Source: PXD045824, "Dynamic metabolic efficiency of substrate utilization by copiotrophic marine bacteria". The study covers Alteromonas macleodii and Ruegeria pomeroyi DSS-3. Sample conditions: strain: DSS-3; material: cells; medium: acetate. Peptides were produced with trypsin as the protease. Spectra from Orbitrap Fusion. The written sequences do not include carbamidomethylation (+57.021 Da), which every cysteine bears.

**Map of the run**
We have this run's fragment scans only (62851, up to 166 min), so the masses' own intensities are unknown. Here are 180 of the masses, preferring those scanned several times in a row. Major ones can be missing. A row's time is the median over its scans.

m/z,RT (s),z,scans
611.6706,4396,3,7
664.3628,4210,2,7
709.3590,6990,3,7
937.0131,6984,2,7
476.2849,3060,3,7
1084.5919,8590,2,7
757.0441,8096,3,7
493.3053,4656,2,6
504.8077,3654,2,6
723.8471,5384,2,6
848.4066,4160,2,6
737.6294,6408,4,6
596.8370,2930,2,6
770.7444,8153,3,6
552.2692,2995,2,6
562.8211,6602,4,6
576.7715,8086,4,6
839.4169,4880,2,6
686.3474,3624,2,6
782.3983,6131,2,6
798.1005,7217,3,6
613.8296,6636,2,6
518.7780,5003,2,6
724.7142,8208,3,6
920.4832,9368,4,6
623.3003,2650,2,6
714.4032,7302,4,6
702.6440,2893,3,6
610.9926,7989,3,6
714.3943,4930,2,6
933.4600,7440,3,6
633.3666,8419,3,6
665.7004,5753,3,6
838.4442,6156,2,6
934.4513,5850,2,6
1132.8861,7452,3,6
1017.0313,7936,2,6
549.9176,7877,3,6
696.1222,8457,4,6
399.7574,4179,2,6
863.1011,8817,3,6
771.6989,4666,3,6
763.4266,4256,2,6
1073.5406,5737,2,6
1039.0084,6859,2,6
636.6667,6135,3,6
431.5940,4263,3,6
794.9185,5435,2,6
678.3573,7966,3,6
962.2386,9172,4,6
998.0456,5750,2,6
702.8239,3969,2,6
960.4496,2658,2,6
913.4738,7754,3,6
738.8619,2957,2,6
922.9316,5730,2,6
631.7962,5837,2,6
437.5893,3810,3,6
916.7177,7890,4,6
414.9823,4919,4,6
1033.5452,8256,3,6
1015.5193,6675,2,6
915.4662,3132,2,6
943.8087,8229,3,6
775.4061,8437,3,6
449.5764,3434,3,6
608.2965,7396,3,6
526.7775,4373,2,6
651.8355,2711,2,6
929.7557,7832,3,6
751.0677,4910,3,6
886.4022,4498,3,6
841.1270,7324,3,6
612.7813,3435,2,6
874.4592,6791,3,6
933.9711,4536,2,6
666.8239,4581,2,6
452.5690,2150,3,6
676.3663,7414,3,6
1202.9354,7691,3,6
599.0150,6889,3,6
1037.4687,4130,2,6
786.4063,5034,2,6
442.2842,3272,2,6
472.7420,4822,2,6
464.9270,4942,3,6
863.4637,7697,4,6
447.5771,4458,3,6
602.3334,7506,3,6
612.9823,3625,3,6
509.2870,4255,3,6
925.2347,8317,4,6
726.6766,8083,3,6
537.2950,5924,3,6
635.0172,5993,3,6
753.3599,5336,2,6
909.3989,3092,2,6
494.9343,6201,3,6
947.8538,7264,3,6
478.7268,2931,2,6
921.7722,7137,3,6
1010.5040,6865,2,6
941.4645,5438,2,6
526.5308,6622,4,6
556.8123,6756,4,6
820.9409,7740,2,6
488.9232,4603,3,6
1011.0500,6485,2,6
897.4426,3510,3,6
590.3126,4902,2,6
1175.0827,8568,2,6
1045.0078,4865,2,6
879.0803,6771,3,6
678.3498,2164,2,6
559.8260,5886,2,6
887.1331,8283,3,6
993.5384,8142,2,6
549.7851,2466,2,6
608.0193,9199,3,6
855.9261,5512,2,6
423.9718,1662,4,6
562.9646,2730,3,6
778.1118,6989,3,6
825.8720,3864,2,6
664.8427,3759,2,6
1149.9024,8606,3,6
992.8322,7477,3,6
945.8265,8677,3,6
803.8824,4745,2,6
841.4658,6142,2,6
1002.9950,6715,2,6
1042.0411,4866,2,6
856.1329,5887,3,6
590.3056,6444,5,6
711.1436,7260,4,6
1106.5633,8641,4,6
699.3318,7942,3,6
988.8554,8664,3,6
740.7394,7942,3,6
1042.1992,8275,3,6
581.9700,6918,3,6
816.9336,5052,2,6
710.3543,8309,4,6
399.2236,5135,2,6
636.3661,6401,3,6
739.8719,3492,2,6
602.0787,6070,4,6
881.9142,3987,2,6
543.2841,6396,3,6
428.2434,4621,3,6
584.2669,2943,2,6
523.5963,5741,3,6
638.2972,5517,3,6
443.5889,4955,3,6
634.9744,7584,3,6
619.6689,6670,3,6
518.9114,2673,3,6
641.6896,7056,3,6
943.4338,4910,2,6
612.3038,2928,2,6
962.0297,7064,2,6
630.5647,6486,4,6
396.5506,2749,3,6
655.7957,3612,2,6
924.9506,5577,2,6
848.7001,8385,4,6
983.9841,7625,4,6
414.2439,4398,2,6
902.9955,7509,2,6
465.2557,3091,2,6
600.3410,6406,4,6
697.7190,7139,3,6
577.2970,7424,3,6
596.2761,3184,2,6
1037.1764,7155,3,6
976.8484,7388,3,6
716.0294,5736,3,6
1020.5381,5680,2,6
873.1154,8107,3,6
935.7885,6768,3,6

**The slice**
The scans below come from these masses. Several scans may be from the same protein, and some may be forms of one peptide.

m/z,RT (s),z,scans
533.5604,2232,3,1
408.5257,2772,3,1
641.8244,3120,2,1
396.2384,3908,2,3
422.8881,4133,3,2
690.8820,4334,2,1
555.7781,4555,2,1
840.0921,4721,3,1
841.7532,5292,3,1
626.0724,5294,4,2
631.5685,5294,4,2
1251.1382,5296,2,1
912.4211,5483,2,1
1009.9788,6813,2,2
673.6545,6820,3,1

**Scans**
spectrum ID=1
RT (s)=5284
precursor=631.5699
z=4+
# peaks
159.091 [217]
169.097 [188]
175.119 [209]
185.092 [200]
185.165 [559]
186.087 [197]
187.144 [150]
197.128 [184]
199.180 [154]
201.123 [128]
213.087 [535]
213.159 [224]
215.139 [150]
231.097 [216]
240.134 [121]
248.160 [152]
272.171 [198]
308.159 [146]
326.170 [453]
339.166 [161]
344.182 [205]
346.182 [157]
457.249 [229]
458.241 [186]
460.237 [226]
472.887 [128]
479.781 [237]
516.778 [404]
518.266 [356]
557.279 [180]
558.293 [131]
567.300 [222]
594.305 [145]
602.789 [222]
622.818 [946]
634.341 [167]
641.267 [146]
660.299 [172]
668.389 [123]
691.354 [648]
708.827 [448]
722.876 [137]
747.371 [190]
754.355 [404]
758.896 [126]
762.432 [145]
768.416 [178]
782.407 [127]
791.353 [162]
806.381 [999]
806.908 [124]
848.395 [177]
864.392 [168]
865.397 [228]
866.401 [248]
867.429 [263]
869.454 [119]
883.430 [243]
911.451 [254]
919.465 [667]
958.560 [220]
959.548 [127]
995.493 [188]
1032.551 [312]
Proposed peptides: unknown

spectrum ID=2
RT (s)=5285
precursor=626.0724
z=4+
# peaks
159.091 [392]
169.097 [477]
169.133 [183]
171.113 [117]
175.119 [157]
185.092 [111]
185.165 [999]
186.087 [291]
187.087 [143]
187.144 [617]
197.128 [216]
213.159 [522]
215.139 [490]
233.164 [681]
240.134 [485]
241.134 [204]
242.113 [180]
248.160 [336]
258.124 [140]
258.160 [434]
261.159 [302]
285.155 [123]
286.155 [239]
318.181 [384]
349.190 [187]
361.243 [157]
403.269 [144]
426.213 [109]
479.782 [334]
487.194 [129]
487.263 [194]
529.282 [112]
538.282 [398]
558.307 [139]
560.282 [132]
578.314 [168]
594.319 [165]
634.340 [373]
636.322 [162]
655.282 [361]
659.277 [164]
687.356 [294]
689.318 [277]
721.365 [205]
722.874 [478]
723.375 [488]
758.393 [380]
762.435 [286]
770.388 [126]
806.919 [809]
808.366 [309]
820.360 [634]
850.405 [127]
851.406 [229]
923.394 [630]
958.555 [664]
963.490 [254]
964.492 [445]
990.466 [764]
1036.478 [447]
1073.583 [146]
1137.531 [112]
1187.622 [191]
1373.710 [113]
Proposed peptides: {"IVANMTGTTPAAWNDPVKGSELTK": "very high"}
Peak identities:
159.091  Imm-W
185.165  a2
213.159  b2
240.134  int(PAA)
248.160  y2
285.155  int(VAN)
361.243  y3
426.213  int(PAAW)
479.782  y9^2
487.194  int(AWND)
529.282  b5
538.282  y15^3
594.319  y11^2
634.340  y6
655.282  int(PAAWND)
722.874  y13^2
723.375  y13^2 iso1
758.393  y14^2
762.435  y7
770.388  b8-H2O
806.919  y15^2
958.555  y9
1073.583  y10
1187.622  y11
1373.710  y12
Probably mixed in: LTIDGDMGVAMK (2+), giving b2 215.139, y3 349.190, y6 636.322, y8 808.366, y9 923.394, y10 1036.478, y11 1137.531

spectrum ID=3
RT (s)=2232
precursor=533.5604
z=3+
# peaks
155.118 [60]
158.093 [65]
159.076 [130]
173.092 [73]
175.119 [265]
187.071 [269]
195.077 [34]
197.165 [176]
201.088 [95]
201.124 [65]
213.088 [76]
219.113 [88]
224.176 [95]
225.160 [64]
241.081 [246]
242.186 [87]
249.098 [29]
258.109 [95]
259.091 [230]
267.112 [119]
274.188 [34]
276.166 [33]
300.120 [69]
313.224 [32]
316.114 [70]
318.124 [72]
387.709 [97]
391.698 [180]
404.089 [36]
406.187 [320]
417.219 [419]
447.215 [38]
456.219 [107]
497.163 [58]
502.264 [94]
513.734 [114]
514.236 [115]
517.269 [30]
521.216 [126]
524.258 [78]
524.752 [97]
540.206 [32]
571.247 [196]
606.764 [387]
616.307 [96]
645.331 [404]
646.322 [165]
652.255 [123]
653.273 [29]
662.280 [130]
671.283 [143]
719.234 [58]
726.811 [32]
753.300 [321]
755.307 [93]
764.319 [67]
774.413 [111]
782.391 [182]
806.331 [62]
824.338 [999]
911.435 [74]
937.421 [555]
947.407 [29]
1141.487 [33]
Proposed peptides: {"AGEEADDEHLDGGQR": "very high"}
Peak identities:
158.093  y1-NH3
175.119  y1
258.109  b3
316.114  int(GEE)
391.698  y7^2
417.219  y4
447.215  y8-H2O^2
456.219  y8^2
497.163  int(DDEH)
513.734  y9^2
514.236  y5-H2O
571.247  y10^2
606.764  y11^2
645.331  y6
662.280  y12-H2O^2
671.283  y12^2
755.307  y14-H2O^2
764.319  y14^2
782.391  y7
911.435  y8
1141.487  y10
Probably mixed in: KLATMDACR (2+), giving b2 242.186, b3 313.224, y3 406.187, y4 521.216, y5 652.255, y6 753.300, y7 824.338, y8 937.421

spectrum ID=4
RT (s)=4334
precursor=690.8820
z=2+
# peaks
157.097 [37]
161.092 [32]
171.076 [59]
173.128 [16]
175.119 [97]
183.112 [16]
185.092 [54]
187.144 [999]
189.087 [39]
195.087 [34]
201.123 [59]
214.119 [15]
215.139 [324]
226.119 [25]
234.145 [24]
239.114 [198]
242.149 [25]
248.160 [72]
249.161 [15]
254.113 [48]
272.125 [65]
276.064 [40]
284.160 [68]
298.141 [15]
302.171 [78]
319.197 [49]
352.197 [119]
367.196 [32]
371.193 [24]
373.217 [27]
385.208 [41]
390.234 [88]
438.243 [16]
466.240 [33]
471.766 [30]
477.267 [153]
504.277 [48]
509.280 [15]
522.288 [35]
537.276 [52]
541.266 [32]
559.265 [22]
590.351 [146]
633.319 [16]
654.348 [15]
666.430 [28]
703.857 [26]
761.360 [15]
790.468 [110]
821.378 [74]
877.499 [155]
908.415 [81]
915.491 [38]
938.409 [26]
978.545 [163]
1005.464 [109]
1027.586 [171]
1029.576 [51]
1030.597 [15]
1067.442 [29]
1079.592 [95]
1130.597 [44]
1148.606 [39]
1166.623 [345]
Proposed peptides: {"TLSTTSTVLSAATK": "very high"}
Peak identities:
161.092  int(ST-CO)
171.076  int(ST-H2O)
173.128  int(LS-CO)
183.112  int(LS-H2O)
187.144  a2
189.087  int(ST)
201.123  int(LS)
215.139  b2
248.160  y2
284.160  b3-H2O
302.171  b3
319.197  y3
385.208  b4-H2O
390.234  y4
477.267  y5
590.351  y6
790.468  y8
877.499  y9
978.545  y10
1079.592  y11
1148.606  y12-H2O
1166.623  y12

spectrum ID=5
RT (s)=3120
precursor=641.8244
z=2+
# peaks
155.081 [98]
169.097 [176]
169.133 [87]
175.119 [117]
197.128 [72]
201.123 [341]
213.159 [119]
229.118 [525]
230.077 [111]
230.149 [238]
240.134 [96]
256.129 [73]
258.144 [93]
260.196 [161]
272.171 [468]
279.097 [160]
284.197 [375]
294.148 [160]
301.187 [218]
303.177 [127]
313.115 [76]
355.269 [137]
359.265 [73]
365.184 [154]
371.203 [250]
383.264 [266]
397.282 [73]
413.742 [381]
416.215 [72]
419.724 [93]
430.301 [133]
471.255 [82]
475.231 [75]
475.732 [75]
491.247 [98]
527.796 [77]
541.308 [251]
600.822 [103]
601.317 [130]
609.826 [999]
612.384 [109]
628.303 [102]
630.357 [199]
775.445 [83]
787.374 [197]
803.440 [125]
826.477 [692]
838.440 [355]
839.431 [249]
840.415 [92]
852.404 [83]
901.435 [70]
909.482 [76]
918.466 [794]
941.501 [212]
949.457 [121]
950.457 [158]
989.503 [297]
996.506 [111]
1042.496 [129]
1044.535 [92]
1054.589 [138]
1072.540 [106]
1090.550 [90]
Proposed peptides: {"RVDVAVYDAM[Oxidation]K": "very high"}
Peak identities:
230.149  y2-CH4SO
294.148  y2
301.187  y3-CH4SO
365.184  y3
371.203  b3
416.215  y4-CH4SO
541.308  b5
609.826  parent-CH4SO^2
775.445  a7
803.440  b7
901.435  b8-NH3
918.466  b8
989.503  b9
1072.540  b10-CH4SO
Probably mixed in: VEIDPVTKEPR (2+), giving y1 175.119, b2 229.118, y2 272.171, y5 630.357, y7 826.477, y8 941.501, y9 1054.589

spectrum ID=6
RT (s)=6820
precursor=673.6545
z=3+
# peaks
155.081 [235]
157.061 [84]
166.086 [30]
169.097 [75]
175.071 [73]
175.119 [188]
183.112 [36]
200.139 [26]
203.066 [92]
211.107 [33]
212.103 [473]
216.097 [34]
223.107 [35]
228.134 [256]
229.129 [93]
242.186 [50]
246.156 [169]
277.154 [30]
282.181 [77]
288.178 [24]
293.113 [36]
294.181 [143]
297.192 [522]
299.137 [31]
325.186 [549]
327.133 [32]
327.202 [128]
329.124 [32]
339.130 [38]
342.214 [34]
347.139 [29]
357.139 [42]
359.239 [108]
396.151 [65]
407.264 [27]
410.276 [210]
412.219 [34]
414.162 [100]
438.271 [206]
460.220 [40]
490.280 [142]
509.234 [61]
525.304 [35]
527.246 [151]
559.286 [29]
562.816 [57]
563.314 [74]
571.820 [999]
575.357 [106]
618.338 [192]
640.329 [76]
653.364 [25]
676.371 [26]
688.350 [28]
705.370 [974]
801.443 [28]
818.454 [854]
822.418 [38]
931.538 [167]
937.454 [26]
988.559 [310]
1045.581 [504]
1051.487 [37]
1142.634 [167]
Proposed peptides: {"LNVVSYYENDSCPALKF": "high"}
Peak identities:
166.086  y1
200.139  a2
211.107  b2-NH3
228.134  b2
277.154  y2-NH3
288.178  y5^2
294.181  y2
327.202  b3
407.264  y3
460.220  y8-H2O^2
575.357  y5
676.371  b6
822.418  y7
937.454  y8
1051.487  y9
Probably mixed in: SDPGGLLSQMLAR (2+), giving y1 175.119, b2 203.066, y2 246.156, b4 357.139, y3 359.239, b5 414.162, y4 490.280, b6 527.246, y5 618.338, b7 640.329, y6 705.370, y7 818.454, y8 931.538, y9 988.559, y10 1045.581, y11 1142.634

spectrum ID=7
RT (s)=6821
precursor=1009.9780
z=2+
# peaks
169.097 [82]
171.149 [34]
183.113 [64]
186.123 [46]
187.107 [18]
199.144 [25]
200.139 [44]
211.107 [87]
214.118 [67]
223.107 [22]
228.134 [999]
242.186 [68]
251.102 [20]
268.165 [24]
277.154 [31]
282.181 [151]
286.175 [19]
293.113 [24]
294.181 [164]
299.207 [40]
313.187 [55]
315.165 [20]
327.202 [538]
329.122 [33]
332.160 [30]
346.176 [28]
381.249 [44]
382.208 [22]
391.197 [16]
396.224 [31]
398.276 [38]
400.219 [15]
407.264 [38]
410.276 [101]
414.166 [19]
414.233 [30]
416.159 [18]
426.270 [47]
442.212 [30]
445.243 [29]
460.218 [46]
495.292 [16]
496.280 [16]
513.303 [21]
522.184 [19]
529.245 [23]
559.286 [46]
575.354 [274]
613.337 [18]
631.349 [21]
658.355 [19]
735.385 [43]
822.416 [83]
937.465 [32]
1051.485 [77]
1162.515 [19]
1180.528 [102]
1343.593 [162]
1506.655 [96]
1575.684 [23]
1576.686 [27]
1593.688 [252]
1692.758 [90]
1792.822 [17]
Same neutral mass as scan 6, in a different charge state and at about the same time. Shared peaks include that scan's b2, b3, y2, y3, y5, y7 and y9.
Proposed peptides: {"LNVVSYYENDSCPALKF": "very high"}
Peak identities:
169.097  int(PA)
171.149  int(VV-CO)
186.123  int(NV-CO)
187.107  int(VS)
199.144  int(VV)
200.139  a2
211.107  b2-NH3
214.118  int(NV)
223.107  int(SY-CO)
228.134  b2
242.186  int(LK)
251.102  int(SY)
268.165  int(VVS-H2O)
277.154  y2-NH3
282.181  int(PAL)
286.175  int(VVS)
293.113  int(YE)
294.181  y2
299.207  a3
313.187  int(NVV)
327.202  b3
398.276  a4
400.219  int(NVVS)
407.264  y3
410.276  int(PALK)
414.166  int(SYY)
416.159  int(SCPA)
426.270  b4
442.212  int(CPAL)
460.218  y8-H2O^2
495.292  b5-H2O
496.280  b5-NH3
513.303  b5
522.184  int(YEND)
575.354  y5
658.355  b6-H2O
735.385  y6
822.416  y7
1051.485  y9
1162.515  y10-H2O
1180.528  y10
1343.593  y11
1506.655  y12
1575.684  y13-H2O
1576.686  y13-H2O iso1
1593.688  y13
1692.758  y14

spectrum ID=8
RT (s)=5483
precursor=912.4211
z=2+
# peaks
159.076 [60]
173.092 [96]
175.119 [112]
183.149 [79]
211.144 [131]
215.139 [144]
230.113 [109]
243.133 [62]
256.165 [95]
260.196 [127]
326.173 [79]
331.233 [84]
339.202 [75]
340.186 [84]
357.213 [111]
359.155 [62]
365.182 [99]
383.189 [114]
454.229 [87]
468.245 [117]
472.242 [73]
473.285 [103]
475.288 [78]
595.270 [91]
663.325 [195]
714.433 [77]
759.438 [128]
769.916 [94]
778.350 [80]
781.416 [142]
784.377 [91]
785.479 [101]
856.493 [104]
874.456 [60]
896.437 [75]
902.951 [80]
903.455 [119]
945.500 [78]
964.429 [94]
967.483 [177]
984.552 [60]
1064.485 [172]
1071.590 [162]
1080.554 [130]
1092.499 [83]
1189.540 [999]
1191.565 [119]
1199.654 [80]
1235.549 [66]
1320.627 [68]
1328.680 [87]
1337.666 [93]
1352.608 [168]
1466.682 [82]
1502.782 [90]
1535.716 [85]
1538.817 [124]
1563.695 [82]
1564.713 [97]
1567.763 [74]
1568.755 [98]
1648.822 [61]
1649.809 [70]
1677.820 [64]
Proposed peptides: {"ELTGAYPGAWDMGTAQR": "very high"}
Peak identities:
175.119  y1
215.139  a2
230.113  int(TGA)
243.133  b2
326.173  b3-H2O
383.189  b4-H2O
454.229  b5-H2O
472.242  b5
595.270  y11^2
663.325  y6
778.350  y7
964.429  y8
1092.499  y10
1189.540  y11
1352.608  y12
1563.695  y15-H2O
Probably mixed in: TALPLEQSQAAAAVGQIR (2+), giving b2 173.092, y4 473.285, y10 984.552, y11 1071.590, y12 1199.654

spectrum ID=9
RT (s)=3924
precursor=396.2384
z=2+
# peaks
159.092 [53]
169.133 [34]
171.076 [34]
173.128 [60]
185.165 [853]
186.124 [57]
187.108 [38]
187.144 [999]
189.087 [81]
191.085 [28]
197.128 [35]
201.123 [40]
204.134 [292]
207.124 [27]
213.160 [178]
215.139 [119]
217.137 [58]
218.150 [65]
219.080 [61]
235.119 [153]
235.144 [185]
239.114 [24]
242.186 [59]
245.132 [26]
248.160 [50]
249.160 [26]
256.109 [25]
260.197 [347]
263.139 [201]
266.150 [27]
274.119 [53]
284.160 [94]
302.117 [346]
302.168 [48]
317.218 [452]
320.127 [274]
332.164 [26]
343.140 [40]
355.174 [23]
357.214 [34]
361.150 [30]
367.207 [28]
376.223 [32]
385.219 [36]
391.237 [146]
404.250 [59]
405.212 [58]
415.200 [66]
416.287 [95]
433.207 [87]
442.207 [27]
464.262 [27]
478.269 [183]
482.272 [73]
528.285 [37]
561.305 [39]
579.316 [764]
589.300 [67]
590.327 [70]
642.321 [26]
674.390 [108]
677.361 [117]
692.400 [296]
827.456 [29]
Proposed peptides: {"VLTSMLK": "very high"}
Peak identities:
185.165  a2
213.160  b2
242.186  y2-H2O
260.197  y2
302.117  int(TSM-H2O)
320.127  int(TSM)
332.164  int(SML)
391.237  y3
478.269  y4
561.305  y5-H2O
579.316  y5
674.390  y6-H2O
692.400  y6

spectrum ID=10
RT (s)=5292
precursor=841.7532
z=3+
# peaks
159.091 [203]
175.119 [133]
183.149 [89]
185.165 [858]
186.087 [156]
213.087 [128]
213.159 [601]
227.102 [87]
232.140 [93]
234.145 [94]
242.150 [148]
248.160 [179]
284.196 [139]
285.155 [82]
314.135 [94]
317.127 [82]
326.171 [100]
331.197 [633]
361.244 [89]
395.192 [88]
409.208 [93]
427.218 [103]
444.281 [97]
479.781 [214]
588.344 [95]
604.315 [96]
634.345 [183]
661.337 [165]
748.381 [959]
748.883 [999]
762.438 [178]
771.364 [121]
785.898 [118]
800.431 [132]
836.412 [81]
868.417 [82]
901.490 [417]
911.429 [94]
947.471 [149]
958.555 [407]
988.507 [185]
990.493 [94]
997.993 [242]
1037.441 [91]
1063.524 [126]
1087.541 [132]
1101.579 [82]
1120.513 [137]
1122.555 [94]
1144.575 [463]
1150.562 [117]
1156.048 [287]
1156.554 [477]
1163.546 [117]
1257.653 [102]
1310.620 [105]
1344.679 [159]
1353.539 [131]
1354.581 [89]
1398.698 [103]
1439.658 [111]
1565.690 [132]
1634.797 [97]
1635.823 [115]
Proposed peptides: {"IVANMTGTTPAAWNDPVKGSELTK with a sodium ion in place of a proton (+21.982 Da) (unlocalised)": "low"}
Peak identities:
159.091  Imm-W
185.165  a2
213.159  b2
248.160  y2
284.196  b3
285.155  int(VAN)
317.127  int(ANM)
361.244  y3
479.781  y9^2
634.345  y6
762.438  y7
771.364  b8-NH3
947.471  y18^2
958.555  y9
997.993  y19^2
1063.524  y20^2
1120.513  y21^2
1156.048  y22^2
1156.554  y22^2 iso1
1565.690  b15
1634.797  y15

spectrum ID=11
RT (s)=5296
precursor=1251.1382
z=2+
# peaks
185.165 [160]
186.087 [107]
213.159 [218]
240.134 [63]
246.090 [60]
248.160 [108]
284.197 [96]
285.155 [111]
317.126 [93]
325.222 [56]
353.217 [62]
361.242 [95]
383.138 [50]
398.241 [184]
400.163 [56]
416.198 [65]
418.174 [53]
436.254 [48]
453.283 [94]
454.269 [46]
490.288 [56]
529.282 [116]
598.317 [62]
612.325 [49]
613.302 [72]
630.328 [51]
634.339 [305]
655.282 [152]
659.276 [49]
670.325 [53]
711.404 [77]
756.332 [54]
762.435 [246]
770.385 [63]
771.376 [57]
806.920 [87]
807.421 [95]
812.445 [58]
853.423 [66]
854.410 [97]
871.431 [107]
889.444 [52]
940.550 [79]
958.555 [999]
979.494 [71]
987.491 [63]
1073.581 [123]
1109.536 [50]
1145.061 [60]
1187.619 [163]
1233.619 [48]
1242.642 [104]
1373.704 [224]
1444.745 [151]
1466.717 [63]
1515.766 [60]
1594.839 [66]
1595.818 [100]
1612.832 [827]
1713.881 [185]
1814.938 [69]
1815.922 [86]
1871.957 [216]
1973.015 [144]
The same neutral mass as scan 2, in a different charge state and at about the same time. The peaks in common include that scan's y3, y6, y7, y9, y10, y11, y12 and y15^2.
Proposed peptides: {"IVANMTGTTPAAWNDPVKGSELTK": "very high"}
Peak identities:
185.165  a2
186.087  int(AN)
213.159  b2
240.134  int(PAA)
246.090  int(NM)
248.160  y2
284.197  b3
285.155  int(VAN)
317.126  int(ANM)
325.222  int(PVK)
361.242  y3
398.241  b4
416.198  int(VANM)
418.174  int(ANMT)
490.288  y4
529.282  b5
598.317  int(PVKGSE)
613.302  b6-NH3
630.328  b6
634.339  y6
655.282  int(PAAWND)
670.325  b7-NH3
762.435  y7
770.385  b8-H2O
771.376  b8-NH3
806.920  y15^2
807.421  y15^2 iso1
871.431  b9-H2O
889.444  b9
940.550  y9-H2O
958.555  y9
1073.581  y10
1109.536  y21^2
1145.061  y22^2
1187.619  y11
1373.704  y12
1444.745  y13
1515.766  y14
1595.818  y15-NH3
1612.832  y15
1713.881  y16
1814.938  y17
1871.957  y18

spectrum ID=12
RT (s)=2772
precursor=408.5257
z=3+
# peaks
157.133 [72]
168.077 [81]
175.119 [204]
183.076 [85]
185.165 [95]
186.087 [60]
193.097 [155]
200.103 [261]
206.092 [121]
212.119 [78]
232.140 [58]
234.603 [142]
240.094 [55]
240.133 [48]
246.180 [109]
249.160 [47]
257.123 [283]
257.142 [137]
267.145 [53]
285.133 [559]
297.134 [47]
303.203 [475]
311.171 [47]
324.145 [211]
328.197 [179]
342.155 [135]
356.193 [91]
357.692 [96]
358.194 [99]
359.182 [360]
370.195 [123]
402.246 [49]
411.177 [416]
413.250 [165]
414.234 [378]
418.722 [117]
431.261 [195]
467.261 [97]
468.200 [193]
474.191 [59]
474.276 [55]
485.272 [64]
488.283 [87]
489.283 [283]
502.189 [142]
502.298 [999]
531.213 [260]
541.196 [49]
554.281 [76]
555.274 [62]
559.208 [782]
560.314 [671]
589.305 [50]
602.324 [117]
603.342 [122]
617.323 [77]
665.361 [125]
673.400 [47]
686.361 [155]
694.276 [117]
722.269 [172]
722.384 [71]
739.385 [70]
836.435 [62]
Proposed peptides: {"HFGCGYAQGVK": "very high"}
Peak identities:
186.087  int(QG)
200.103  int(AQ)
246.180  y2
257.123  int(AQG)
257.142  a2
285.133  b2
303.203  y3
324.145  b3-H2O
342.155  b3
356.193  int(AQGV)
413.250  y4-H2O
414.234  y4-NH3
431.261  y4
474.191  a4
485.272  y5-NH3
502.189  b4
502.298  y5
531.213  a5
541.196  b5-H2O
559.208  b5
665.361  y6
694.276  a6
722.269  b6
722.384  y7

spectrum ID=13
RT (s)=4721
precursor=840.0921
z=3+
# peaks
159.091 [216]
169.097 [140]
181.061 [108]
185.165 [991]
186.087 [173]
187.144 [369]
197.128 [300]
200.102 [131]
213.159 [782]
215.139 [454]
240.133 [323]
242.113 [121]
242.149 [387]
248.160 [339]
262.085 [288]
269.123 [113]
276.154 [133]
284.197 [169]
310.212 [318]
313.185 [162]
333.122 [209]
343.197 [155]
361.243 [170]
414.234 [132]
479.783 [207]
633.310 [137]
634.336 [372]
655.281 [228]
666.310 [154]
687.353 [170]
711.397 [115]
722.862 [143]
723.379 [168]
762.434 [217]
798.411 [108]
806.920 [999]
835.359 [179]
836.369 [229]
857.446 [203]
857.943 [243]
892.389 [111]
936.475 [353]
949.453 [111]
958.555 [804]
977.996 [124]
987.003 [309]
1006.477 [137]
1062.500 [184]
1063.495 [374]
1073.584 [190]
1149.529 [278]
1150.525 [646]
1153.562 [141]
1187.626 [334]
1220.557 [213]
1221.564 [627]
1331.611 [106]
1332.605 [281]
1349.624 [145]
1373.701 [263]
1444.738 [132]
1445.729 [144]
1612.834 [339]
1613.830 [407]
Proposed peptides: {"IVANM[Oxidation]TGTTPAAWNDPVKGSELTK as its M+1 isotope": "high", "IVAN[Deamidated]M[Oxidation]TGTTPAAWNDPVKGSELTK": "very low"}
The 1 Da shift has two readings: isotope or deamidation.
Peak identities, assuming the first:
159.091  Imm-W
169.097  int(PA)
185.165  a2
186.087  int(AN)
187.144  int(LT-CO)
197.128  int(PV)
213.159  b2
215.139  int(LT)
240.133  int(PAA)
248.160  y2
262.085  int(NM[Oxidation])
284.197  b3
333.122  int(ANM[Oxidation])
361.243  y3
479.783  y9^2
634.336  y6
655.281  int(PAAWND)
687.353  y12^2
762.434  y7
798.411  y15-NH3^2
806.920  y15^2
857.446  y16^2
857.943  y16^2 iso1
936.475  y18^2
958.555  y9
977.996  y19-H2O^2
987.003  y19^2
1073.584  y10
1187.626  y11
1373.701  y12
1444.738  y13
1445.729  y13 iso1
1612.834  y15
1613.830  y15 iso1

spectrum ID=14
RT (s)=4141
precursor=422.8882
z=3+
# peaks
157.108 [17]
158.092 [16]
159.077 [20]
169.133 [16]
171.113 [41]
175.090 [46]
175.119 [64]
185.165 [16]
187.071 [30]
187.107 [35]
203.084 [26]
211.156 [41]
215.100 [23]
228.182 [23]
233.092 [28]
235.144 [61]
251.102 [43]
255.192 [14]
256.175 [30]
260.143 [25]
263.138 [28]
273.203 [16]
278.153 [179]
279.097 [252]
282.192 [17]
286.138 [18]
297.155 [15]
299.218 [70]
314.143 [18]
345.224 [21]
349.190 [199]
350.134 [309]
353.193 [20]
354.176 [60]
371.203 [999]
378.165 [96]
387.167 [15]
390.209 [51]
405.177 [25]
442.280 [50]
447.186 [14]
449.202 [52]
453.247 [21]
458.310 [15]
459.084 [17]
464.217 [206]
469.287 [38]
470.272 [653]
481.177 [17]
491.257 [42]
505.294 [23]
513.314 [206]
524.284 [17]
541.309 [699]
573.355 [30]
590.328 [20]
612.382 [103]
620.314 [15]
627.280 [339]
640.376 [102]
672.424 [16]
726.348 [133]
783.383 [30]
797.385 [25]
Compared with scan 5, this peptide measures about 15.99 Da lighter. The peaks in common include scan 5's b3 and b5. Moved by the same mass: that scan's y2 to 278.153, y3 to 349.190.
Proposed peptides: {"RVDVAVYDAMK": "very high"}
Peak identities:
159.077  int(DA-CO)
171.113  int(VA)
175.090  int(AM-CO)
187.071  int(DA)
187.107  int(VD-CO)
203.084  int(AM)
215.100  int(VD)
228.182  a2
235.144  int(VY-CO)
251.102  int(YD-CO)
256.175  b2
260.143  y2-H2O
263.138  int(VY)
278.153  y2
279.097  int(YD)
286.138  int(DVA)
314.143  y5^2
349.190  y3
350.134  int(YDA)
353.193  b3-H2O
354.176  b3-NH3
371.203  b3
378.165  int(VYD)
447.186  y4-NH3
449.202  int(AVYD)
453.247  b4-NH3
464.217  y4
470.272  b4
481.177  int(YDAM)
513.314  a5
524.284  b5-NH3
541.309  b5
612.382  a6
627.280  y5
640.376  b6
726.348  y6
797.385  y7

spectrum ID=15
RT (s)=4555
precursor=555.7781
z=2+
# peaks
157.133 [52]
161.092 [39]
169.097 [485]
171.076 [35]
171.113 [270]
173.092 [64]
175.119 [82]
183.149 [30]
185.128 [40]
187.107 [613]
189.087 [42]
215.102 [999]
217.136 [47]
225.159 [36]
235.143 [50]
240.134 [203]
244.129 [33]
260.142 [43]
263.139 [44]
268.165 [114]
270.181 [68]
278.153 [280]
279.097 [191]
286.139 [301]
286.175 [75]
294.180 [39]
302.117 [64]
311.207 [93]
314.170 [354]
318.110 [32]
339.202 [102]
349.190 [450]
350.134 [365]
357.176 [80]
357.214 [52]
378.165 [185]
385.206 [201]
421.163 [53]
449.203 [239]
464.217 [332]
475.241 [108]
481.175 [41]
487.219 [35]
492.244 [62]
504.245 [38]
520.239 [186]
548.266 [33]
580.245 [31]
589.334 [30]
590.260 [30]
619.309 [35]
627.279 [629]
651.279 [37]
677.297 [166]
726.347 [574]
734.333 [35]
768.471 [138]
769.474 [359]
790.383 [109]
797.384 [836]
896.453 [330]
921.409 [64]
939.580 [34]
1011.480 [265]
Compared with scan 14, this peptide measures about 156.10 Da lighter. The peaks in common include that scan's y2, y3, y4, y5, y6 and y7. Shifted by that mass: that scan's b3 to 215.102 (b2 here), b4 to 314.170 (b3 here), b5 to 385.206 (b4 here).
Proposed peptides: {"VDVAVYDAMK": "very high"}
Peak identities:
171.113  int(VA)
187.107  a2
215.102  b2
235.143  int(VY-CO)
260.142  y2-H2O
263.139  int(VY)
270.181  int(VAV)
278.153  y2
279.097  int(YD)
286.139  int(DVA)
286.175  a3
314.170  b3
318.110  int(DAM)
349.190  y3
350.134  int(YDA)
357.214  a4
378.165  int(VYD)
385.206  b4
449.203  int(AVYD)
464.217  y4
481.175  int(YDAM)
627.279  y5
726.347  y6
797.384  y7
896.453  y8
1011.480  y9

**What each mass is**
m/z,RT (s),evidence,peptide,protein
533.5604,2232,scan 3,AGEEADDEHLDGGQR,TPM domain-containing protein (Q5LP98)
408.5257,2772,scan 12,HFGCGYAQGVK,"Sugar ABC transporter, periplasmic sugar-binding protein (Q5LXG2)"
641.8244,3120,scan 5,RVDVAVYDAM[Oxidation]K,"Sugar ABC transporter, periplasmic sugar-binding protein (Q5LXG2)"
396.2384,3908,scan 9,VLTSMLK,"Sugar ABC transporter, periplasmic sugar-binding protein (Q5LXG2)"
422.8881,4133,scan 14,RVDVAVYDAMK,"Sugar ABC transporter, periplasmic sugar-binding protein (Q5LXG2)"
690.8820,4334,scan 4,TLSTTSTVLSAATK,TPM domain-containing protein (Q5LP98)
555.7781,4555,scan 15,VDVAVYDAMK,"Sugar ABC transporter, periplasmic sugar-binding protein (Q5LXG2)"
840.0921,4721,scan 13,IVANM[Oxidation]TGTTPAAWNDPVKGSELTK as its M+1 isotope,"Sugar ABC transporter, periplasmic sugar-binding protein (Q5LXG2)"
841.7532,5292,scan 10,"IVANMTGTTPAAWNDPVKGSELTK and a sodium ion in place of a proton (+21.982 Da), position not fixed by the fragments (only a guess)","Sugar ABC transporter, periplasmic sugar-binding protein (Q5LXG2), if the peptide is right"
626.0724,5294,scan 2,IVANMTGTTPAAWNDPVKGSELTK,"Sugar ABC transporter, periplasmic sugar-binding protein (Q5LXG2)"
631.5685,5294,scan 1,not assigned,-
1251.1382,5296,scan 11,IVANMTGTTPAAWNDPVKGSELTK,"Sugar ABC transporter, periplasmic sugar-binding protein (Q5LXG2)"
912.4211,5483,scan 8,ELTGAYPGAWDMGTAQR,TPM domain-containing protein (Q5LP98)
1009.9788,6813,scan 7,LNVVSYYENDSCPALKF,"Sugar ABC transporter, periplasmic sugar-binding protein (Q5LXG2)"
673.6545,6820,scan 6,LNVVSYYENDSCPALKF,"Sugar ABC transporter, periplasmic sugar-binding protein (Q5LXG2)"

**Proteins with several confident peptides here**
- Scans 2, 5, 6, 7, 9, 11, 12, 13, 14 and 15: 6 peptides of Sugar ABC transporter, periplasmic sugar-binding protein (SPO0379, Q5LXG2). These scans cover residues 160-170, 178-201, 248-265 and 316-332 of its 332 residues. Scan 10 may belong here too.
- Scans 3, 4 and 8: 3 peptides of TPM domain-containing protein (SPO2950, Q5LP98). These scans cover residues 200-216, 268-282 and 325-338 of its 393 residues.